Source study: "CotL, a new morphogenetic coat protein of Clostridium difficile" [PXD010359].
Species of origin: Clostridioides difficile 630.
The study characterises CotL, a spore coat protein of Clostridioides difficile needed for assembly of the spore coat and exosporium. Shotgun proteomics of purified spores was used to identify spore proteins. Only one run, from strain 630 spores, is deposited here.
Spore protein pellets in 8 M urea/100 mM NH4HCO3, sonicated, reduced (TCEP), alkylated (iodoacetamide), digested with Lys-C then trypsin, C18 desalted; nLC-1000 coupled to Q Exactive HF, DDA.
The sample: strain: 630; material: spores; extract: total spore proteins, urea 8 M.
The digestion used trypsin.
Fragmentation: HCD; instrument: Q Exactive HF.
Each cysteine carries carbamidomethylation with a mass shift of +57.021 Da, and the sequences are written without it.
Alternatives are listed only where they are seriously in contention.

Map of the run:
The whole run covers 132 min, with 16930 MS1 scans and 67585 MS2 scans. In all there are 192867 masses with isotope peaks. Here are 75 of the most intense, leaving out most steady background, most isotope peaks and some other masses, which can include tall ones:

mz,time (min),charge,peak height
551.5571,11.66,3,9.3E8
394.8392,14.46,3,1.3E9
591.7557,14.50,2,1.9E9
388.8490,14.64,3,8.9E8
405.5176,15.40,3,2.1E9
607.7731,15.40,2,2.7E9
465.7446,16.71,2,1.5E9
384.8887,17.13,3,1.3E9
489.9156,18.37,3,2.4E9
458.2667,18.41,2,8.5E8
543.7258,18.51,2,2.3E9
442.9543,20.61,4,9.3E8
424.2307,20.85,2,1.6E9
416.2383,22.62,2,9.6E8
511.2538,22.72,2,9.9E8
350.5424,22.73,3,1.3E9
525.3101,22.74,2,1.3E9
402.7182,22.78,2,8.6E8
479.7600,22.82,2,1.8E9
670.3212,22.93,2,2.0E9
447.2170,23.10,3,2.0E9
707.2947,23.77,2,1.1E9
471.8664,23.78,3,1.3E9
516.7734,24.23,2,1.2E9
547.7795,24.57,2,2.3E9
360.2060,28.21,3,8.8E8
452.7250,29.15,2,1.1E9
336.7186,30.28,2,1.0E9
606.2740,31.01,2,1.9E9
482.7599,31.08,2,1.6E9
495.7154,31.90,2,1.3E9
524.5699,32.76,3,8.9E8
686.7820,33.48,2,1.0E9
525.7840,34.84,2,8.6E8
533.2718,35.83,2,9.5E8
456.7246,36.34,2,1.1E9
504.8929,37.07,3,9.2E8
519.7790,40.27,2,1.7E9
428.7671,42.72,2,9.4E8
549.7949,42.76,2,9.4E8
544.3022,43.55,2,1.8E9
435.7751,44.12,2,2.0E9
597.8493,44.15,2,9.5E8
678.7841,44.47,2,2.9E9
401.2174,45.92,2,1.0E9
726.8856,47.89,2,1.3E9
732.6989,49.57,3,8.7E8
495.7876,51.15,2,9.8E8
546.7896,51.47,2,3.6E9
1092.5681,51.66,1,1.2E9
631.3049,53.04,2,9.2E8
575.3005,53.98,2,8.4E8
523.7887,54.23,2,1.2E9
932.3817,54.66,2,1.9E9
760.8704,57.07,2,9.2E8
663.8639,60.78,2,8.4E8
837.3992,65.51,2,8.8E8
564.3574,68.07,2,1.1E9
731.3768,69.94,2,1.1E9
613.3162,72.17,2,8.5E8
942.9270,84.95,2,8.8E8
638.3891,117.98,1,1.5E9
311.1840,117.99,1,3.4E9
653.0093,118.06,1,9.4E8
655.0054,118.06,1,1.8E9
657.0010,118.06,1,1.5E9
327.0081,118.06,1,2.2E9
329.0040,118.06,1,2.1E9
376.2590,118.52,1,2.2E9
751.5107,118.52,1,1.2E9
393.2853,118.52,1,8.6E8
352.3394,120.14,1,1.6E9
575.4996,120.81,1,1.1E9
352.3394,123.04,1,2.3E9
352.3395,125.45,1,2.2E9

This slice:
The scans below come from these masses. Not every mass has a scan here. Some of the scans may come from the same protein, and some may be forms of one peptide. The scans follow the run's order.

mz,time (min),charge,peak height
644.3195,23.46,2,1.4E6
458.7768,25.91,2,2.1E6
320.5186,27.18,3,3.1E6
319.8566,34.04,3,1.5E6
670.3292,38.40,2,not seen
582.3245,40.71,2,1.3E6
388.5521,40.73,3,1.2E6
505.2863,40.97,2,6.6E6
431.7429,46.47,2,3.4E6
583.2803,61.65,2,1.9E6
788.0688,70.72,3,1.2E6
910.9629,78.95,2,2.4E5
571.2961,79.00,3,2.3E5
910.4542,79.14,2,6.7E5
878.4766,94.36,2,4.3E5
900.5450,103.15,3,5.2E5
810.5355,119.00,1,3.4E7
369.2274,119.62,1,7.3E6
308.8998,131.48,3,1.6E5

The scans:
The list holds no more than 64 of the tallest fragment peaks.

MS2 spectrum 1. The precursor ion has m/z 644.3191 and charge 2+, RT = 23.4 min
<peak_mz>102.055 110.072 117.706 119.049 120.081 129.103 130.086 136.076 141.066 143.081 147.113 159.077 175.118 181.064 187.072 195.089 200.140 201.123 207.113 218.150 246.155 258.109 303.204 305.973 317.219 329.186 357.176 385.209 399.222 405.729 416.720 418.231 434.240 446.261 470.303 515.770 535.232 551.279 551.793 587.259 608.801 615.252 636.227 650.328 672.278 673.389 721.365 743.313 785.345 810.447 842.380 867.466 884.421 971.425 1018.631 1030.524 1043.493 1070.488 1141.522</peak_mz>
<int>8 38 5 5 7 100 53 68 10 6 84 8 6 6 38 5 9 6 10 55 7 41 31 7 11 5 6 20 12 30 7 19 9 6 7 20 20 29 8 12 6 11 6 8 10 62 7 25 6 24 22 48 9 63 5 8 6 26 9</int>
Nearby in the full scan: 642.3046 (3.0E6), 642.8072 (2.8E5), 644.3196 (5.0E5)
Peak assignments: 102.055 [imm E] | 110.072 [imm H] | 129.103 [y1-18] | 130.086 [y1-17] | 136.076 [imm Y] | 147.113 [y1] | 159.077 [a2] | 187.072 [b2] | 195.089 [internal-GH] | 200.140 [y2-18] | 201.123 [y2-17] | 218.150 [y2] | 258.109 [b3] | 317.219 [y3] | 357.176 [internal-GAVE] | 399.222 [internal-AVEV] | 405.729 [y8(2+)] | 434.240 [y9(2+)] | 446.261 [y4] | 515.770 [y10(2+)] | 587.259 [a6] | 608.801 [y12(2+)] | 615.252 [b6] | 672.278 [b7] | 673.389 [y7] | 743.313 [b8] | 810.447 [y8] | 842.380 [b9] | 867.466 [y9] | 971.425 [b10] | 1030.524 [y10] | 1070.488 [b11] | 1141.522 [b12]
Suggested sequence: ADAYGHGAVEVAK
Reliability: 99%
Close rivals: -

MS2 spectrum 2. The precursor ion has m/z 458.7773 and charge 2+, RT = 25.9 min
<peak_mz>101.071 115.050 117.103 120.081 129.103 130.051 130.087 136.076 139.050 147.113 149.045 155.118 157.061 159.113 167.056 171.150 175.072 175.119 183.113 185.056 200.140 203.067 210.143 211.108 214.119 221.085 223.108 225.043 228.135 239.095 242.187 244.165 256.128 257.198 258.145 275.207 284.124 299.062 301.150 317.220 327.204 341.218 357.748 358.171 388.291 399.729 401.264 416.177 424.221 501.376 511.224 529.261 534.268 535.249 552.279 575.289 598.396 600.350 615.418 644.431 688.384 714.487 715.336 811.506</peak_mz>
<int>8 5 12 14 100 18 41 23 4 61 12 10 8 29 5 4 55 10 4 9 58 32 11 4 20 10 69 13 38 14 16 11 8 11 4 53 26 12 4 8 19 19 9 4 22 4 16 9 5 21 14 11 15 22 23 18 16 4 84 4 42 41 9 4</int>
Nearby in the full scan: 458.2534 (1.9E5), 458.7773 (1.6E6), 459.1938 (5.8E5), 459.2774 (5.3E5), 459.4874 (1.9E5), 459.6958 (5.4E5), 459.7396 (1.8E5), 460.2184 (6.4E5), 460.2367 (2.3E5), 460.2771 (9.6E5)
Peak assignments: 129.103 [y1-18] | 130.087 [y1-17] | 147.113 [y1] | 175.072 [a2] | 185.056 [b2-18] | 203.067 [b2] | 257.198 [y2-18] | 275.207 [y2] | 284.124 [b3-18] | 301.150 [internal-SVN] | 327.204 [internal-VNL] | 341.218 [internal-NLI] | 357.748 [y6(2+)] | 388.291 [y3] | 401.264 [y7(2+)] | 416.177 [b4] | 501.376 [y4] | 529.261 [b5] | 598.396 [y5-17] | 615.418 [y5] | 714.487 [y6]
Suggested sequence: DSVNLIKK
Reliability: 99%
Close rivals: -

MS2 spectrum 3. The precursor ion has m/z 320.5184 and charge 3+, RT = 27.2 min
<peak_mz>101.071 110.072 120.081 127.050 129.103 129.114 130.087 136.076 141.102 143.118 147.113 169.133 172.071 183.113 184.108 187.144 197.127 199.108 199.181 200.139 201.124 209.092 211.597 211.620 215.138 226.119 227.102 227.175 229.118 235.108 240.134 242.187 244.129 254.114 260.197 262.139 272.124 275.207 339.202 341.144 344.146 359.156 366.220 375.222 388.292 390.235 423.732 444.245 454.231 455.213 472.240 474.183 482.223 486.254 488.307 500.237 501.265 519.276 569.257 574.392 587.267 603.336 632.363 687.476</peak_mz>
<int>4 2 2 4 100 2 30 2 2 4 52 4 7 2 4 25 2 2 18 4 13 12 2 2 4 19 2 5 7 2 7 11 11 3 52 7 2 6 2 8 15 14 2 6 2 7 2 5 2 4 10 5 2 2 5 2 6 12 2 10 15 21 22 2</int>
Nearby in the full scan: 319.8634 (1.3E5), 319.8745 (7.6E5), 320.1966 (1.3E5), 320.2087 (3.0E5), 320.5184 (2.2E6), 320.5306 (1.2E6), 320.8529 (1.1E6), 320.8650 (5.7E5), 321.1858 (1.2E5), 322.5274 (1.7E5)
Peak assignments: 129.103 [y1-18] | 130.087 [y1-17] | 147.113 [y1] | 201.124 [a2] | 229.118 [b2] | 242.187 [y2-18] | 260.197 [y2] | 339.202 [b3-18] | 344.146 [internal-DID] | 359.156 [internal-DKD] | 366.220 [y6(2+)] | 375.222 [y3] | 423.732 [y7(2+)] | 444.245 [a4] | 454.231 [b4-18] | 455.213 [b4-17] | 472.240 [b4] | 488.307 [y4] | 603.336 [y5]
Suggested sequence: IDKDIDIK
Reliability: 99%
Close rivals: -

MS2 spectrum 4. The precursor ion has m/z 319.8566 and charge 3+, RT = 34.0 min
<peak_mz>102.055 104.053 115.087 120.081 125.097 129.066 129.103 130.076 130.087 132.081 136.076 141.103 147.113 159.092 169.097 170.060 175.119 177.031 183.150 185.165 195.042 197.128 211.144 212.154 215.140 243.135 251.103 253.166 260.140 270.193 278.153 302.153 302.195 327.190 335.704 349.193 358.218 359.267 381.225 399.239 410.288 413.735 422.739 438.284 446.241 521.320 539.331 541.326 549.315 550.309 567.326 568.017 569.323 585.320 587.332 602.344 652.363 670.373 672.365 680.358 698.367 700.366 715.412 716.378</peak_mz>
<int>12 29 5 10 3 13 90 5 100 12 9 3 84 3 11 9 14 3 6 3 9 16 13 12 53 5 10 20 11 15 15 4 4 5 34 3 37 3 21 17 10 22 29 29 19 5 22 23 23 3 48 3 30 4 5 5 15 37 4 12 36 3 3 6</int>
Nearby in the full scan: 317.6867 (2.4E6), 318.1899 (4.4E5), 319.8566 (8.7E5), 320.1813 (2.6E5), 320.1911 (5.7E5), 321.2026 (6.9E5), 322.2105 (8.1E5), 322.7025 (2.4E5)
Peak assignments: 102.055 [imm E] | 104.053 [imm M] | 129.103 [y1-18] | 130.087 [y1-17] | 147.113 [y1] | 215.140 [a2] | 243.135 [b2] | 278.153 [y2] | 349.193 [y3] | 358.218 [y6(2+)] | 413.735 [y7-18(2+)] | 422.739 [y7(2+)] | 438.284 [internal-LRPA] | 446.241 [y4] | 585.320 [y5-17] | 602.344 [y5]
Suggested sequence: LELRPAMK
Reliability: 99%
Close rivals: -

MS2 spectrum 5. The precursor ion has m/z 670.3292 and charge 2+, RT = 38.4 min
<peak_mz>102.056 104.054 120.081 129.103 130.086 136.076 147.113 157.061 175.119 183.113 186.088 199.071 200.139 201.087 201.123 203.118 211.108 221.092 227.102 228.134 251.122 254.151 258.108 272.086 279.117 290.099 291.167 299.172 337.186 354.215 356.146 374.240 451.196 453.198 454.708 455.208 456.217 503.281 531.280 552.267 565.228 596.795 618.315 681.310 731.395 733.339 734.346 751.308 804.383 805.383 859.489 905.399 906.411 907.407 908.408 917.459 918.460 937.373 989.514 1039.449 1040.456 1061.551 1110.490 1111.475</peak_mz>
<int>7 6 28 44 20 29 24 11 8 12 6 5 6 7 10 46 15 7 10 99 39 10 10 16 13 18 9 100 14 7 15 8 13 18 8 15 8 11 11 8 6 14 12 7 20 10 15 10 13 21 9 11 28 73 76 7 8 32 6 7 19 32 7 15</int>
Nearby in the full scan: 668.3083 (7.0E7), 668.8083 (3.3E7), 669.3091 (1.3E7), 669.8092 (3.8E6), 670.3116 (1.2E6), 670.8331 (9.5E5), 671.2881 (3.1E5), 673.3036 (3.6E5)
Peak assignments: 102.056 [imm E] | 104.054 [imm M] | 120.081 [imm F] | 129.103 [y1-18] | 130.086 [y1-17] | 147.113 [y1] | 228.134 [internal-AGV] | 251.122 [a2] | 258.108 [internal-EAG] | 279.117 [b2] | 374.240 [y4] | 503.281 [y5] | 531.280 [y10(2+)] | 596.795 [y11(2+)] | 618.315 [y6] | 731.395 [y7] | 859.489 [y8] | 1061.551 [y10]
Suggested sequence: FMSDKLDEAGVK
Reliability: 99%
Close rivals: -

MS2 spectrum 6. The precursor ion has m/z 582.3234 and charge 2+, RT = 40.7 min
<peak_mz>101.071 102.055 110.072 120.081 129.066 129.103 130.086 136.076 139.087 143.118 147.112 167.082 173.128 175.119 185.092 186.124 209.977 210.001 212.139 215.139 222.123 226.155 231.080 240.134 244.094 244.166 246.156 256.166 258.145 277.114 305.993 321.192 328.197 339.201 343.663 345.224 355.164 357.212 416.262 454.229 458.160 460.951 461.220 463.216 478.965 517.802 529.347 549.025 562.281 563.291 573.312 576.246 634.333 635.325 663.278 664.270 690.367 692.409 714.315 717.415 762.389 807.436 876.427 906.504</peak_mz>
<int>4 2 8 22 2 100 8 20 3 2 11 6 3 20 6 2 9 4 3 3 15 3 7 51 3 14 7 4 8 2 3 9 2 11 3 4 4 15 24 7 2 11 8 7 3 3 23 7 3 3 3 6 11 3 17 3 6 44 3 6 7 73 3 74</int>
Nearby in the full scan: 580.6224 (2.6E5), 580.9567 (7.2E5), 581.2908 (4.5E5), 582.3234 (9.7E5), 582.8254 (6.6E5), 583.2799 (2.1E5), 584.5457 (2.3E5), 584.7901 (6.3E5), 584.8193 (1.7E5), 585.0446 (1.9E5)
Peak assignments: 102.055 [a1] | 136.076 [imm Y] | 175.119 [y1] | 240.134 [b2-18] | 246.156 [y2] | 258.145 [b2] | 328.197 [y3-17] | 339.201 [b3-18] | 345.224 [y3] | 357.212 [b3] | 416.262 [y4] | 454.229 [b4-18] | 463.216 [internal-DYLA] | 517.802 [y9(2+)] | 529.347 [y5] | 692.409 [y6] | 807.436 [y7] | 906.504 [y8]
Suggested sequence: EKVDYLAVAR
Reliability: 99%
Close rivals: -

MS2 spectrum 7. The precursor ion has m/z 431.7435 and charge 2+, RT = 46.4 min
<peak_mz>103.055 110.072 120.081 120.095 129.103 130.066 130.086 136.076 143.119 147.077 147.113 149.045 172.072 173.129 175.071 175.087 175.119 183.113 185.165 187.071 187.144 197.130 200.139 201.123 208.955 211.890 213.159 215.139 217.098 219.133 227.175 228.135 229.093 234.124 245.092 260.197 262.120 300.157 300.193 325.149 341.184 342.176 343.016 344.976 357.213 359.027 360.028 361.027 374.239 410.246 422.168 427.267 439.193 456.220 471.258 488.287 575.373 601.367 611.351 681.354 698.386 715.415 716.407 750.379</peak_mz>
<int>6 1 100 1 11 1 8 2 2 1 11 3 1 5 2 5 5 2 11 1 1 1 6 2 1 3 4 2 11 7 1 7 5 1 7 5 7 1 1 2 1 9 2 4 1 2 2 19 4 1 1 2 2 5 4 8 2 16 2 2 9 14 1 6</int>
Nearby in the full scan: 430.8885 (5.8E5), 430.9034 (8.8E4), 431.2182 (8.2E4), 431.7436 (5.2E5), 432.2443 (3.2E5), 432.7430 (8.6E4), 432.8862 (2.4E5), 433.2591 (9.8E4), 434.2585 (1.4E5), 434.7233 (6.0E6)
Peak assignments: 120.081 [imm F] | 129.103 [y1-18] | 130.086 [y1-17] | 147.113 [y1] | 200.139 [internal-NL-28] | 228.135 [internal-NL] | 229.093 [internal-NN] | 234.124 [a2] | 245.092 [b2-17] | 260.197 [y2] | 262.120 [b2] | 342.176 [internal-NLN] | 357.213 [y3-17] | 374.239 [y3] | 456.220 [internal-NLNN] | 471.258 [y4-17] | 488.287 [y4] | 601.367 [y5] | 698.386 [y6-17] | 715.415 [y6]
Suggested sequence: FNLNNIK
Reliability: 99%
Close rivals: -

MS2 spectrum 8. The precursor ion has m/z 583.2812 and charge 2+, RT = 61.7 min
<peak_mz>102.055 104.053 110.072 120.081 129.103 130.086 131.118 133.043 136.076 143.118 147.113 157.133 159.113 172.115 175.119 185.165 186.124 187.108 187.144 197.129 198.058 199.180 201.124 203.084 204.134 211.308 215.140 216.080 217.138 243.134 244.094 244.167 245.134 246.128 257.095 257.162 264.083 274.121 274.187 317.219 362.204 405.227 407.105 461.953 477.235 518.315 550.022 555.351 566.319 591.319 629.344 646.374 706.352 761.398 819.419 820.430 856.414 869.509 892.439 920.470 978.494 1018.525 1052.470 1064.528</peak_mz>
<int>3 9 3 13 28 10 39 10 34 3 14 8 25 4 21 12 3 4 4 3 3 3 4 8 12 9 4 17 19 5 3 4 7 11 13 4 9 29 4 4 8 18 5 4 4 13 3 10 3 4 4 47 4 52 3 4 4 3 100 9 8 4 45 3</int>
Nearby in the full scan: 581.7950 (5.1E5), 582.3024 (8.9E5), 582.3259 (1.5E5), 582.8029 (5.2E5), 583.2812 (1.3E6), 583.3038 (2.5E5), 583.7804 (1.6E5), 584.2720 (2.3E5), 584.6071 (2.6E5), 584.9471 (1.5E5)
Peak assignments: 104.053 [imm M] | 133.043 [imm C(cam)] | 175.119 [y1] | 217.138 [internal-IM-28] | 244.094 [internal-DQ] | 245.134 [internal-IM] | 246.128 [a2] | 257.162 [y2-17] | 274.121 [b2] | 274.187 [y2] | 405.227 [y3] | 407.105 [internal-CMD] | 518.315 [y4] | 629.344 [y5-17] | 646.374 [y5] | 761.398 [y6] | 892.439 [y7] | 1052.470 [y8]
Suggested sequence: ICMDQIMVR
Reliability: 99%
Close rivals: -

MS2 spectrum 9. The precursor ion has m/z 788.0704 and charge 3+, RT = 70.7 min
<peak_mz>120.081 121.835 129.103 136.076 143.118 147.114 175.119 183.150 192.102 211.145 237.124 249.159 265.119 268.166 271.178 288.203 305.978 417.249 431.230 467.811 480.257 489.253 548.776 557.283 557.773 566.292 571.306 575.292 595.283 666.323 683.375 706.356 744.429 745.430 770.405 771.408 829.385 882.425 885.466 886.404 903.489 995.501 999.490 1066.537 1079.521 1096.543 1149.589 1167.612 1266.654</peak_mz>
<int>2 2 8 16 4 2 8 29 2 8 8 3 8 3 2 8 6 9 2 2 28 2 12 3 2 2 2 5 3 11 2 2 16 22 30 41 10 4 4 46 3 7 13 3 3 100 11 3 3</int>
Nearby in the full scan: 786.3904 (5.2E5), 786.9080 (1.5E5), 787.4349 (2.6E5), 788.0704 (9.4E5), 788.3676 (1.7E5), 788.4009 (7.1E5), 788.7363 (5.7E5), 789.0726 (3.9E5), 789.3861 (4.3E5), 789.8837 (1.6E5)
Peak assignments: 120.081 [imm F] | 136.076 [imm Y] | 175.119 [y1] | 183.150 [internal-PI-28] | 211.145 [internal-PI] | 237.124 [a2] | 265.119 [b2] | 268.166 [internal-PIG] | 431.230 [internal-PIGY] | 480.257 [y4] | 489.253 [b9-18(2+)] | 548.776 [y10(2+)] | 575.292 [b11-18(2+)] | 595.283 [y5] | 666.323 [y6] | 829.385 [y7] | 882.425 [b8] | 886.404 [y8] | 995.501 [b9] | 999.490 [y9] | 1066.537 [b10] | 1079.521 [y10-17] | 1096.543 [y10] | 1149.589 [b11-18] | 1266.654 [b12]
Suggested sequence: YTTTGKETIATVPIGYADGFTR
Reliability: 99%
Close rivals: -

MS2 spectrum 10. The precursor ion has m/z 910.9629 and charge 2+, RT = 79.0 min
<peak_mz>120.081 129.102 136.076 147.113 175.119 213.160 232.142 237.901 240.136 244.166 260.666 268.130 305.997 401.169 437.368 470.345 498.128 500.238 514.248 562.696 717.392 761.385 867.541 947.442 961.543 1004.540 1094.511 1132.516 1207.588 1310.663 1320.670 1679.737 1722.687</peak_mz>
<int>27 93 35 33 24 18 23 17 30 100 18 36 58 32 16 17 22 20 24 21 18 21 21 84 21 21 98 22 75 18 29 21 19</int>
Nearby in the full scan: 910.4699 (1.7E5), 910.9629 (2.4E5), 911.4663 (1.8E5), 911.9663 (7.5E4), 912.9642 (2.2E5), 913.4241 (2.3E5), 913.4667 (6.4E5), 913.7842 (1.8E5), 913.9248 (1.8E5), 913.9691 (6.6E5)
Peak assignments: 120.081 [imm F] | 129.102 [a2] | 175.119 [y1] | 213.160 [internal-VI] | 401.169 [b4] | 500.238 [b5] | 761.385 [y7] | 947.442 [y9] | 1094.511 [y10] | 1207.588 [y11] | 1320.670 [y12]
Suggested sequence: VGDEVILFGEGEVTAER as its M+1 isotope
Reliability: 90%
Close rivals: -

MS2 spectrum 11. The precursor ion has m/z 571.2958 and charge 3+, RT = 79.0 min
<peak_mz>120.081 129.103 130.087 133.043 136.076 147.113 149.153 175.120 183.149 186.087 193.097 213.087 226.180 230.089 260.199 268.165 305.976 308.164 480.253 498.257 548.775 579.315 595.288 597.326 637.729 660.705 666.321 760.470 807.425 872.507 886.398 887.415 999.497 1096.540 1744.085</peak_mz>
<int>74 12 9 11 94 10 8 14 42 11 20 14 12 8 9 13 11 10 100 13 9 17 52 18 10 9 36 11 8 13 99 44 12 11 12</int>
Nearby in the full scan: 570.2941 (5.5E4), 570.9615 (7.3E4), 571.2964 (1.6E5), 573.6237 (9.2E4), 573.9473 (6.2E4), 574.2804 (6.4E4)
Peak assignments: 120.081 [imm F] | 136.076 [imm Y] | 175.120 [y1] | 213.087 [b2-18] | 268.165 [internal-PIG] | 480.253 [y4] | 498.257 [b5-18] | 548.775 [y10(2+)] | 595.288 [y5] | 597.326 [b6-18] | 666.321 [y6] | 886.398 [y8] | 999.497 [y9] | 1096.540 [y10]
Suggested sequence: ETIATVPIGYADGFTR as its M+1 isotope
Reliability: 90%
Close rivals: -

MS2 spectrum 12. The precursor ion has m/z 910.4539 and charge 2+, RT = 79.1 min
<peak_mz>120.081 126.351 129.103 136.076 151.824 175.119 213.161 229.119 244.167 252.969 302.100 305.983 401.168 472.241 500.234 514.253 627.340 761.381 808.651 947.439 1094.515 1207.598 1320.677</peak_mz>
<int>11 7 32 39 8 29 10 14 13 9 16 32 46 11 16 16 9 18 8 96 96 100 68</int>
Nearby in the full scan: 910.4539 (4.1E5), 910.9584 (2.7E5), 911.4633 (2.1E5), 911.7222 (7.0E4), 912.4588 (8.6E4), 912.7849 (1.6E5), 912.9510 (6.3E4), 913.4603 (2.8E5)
Peak assignments: 120.081 [imm F] | 129.103 [a2] | 175.119 [y1] | 213.161 [internal-VI] | 229.119 [internal-EV] | 302.100 [internal-GDE] | 401.168 [b4] | 472.241 [a5] | 500.234 [b5] | 761.381 [y7] | 947.439 [y9] | 1094.515 [y10] | 1207.598 [y11] | 1320.677 [y12]
Suggested sequence: VGDEVILFGEGEVTAER
Reliability: 90%
Close rivals: -

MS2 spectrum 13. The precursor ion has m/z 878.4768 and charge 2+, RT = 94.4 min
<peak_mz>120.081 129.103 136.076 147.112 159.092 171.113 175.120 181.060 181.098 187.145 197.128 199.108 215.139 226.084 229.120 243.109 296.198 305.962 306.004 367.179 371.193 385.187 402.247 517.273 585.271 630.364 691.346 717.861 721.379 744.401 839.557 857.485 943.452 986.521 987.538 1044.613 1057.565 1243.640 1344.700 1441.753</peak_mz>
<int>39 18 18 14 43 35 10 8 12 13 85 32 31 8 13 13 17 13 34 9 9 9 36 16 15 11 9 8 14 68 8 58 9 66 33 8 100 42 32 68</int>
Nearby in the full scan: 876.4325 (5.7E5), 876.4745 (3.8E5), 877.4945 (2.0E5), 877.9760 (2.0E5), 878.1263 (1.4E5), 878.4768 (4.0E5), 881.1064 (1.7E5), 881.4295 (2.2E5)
Peak assignments: 159.092 [imm W] | 171.113 [internal-PT-28] | 175.120 [y1] | 181.098 [internal-PT-18] | 187.145 [a2] | 197.128 [b2-18] | 199.108 [internal-PT] | 215.139 [b2] | 229.120 [internal-LD] | 296.198 [b3-18] | 367.179 [internal-PTW-18] | 385.187 [internal-PTW] | 402.247 [y3] | 517.273 [y4] | 585.271 [internal-PTWAE] | 630.364 [y5] | 721.379 [y12(2+)] | 744.401 [y6] | 857.485 [y7] | 986.521 [y8] | 1057.565 [y9] | 1243.640 [y10] | 1344.700 [y11] | 1441.753 [y12]
Suggested sequence: ITVPTWAEINLDNLR as its M+1 isotope
Reliability: 99%
Close rivals: -

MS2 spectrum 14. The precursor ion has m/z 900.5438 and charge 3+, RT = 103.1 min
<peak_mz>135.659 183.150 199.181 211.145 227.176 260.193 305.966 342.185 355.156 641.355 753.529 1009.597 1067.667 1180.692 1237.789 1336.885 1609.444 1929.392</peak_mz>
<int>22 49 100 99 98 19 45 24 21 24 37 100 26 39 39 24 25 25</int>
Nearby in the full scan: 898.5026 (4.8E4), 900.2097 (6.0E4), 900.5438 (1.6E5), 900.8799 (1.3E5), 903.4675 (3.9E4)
Peak assignments: 183.150 [internal-LP-28] | 199.181 [a2] | 211.145 [internal-LP] | 227.176 [b2] | 342.185 [internal-PIM] | 753.529 [y7] | 1009.597 [y19(2+)] | 1067.667 [y10] | 1237.789 [y12]
Suggested sequence: ILLPIMPENVELVGLEGKPLALLVK as its M+1 isotope
Reliability: 60%
Close rivals: anything else (40%)

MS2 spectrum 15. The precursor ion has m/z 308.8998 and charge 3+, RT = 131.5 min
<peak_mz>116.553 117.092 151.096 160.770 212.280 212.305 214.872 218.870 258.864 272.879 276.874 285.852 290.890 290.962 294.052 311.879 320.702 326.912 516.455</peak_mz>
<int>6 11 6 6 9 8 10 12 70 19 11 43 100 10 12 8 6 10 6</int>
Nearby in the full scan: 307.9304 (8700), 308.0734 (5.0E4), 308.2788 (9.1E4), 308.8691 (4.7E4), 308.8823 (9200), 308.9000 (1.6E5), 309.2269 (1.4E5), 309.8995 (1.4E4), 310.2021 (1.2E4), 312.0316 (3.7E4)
Peak assignments: no assignments
Suggested sequence: unassigned

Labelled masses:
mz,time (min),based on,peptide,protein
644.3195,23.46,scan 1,ADAYGHGAVEVAK,alr2
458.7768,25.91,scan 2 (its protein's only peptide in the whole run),DSVNLIKK,DUF3842 family protein (Q189S9) (rests on one peptide)
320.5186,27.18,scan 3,IDKDIDIK,alr2
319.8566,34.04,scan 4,LELRPAMK,alr2
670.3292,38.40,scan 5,FMSDKLDEAGVK,alr2
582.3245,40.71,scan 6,EKVDYLAVAR,alr2
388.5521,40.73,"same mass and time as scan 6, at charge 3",EKVDYLAVAR,alr2
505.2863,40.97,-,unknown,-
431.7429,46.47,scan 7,FNLNNIK,alr2
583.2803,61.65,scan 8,ICMDQIMVR,alr2
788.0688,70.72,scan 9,YTTTGKETIATVPIGYADGFTR,alr2
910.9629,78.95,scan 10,VGDEVILFGEGEVTAER as its M+1 isotope,alr2
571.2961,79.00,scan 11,ETIATVPIGYADGFTR as its M+1 isotope,alr2
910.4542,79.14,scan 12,VGDEVILFGEGEVTAER,alr2
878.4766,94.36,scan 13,ITVPTWAEINLDNLR as its M+1 isotope,alr2
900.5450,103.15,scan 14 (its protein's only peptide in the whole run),ILLPIMPENVELVGLEGKPLALLVK as its M+1 isotope (uncertain),"DUF3842 family protein (Q189S9), if the peptide is right (rests on one peptide)"
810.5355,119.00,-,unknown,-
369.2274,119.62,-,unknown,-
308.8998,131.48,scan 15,unknown,-

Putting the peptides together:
- Scans 1, 3, 4, 5, 6, 7, 8, 9, 10, 11, 12 and 13: 11 peptides of Alanine racemase (alr2, Q180W0). These scans cover residues 4-25, 40-52, 57-66, 188-199, 242-249, 272-293 and 313-346 of its 385 residues.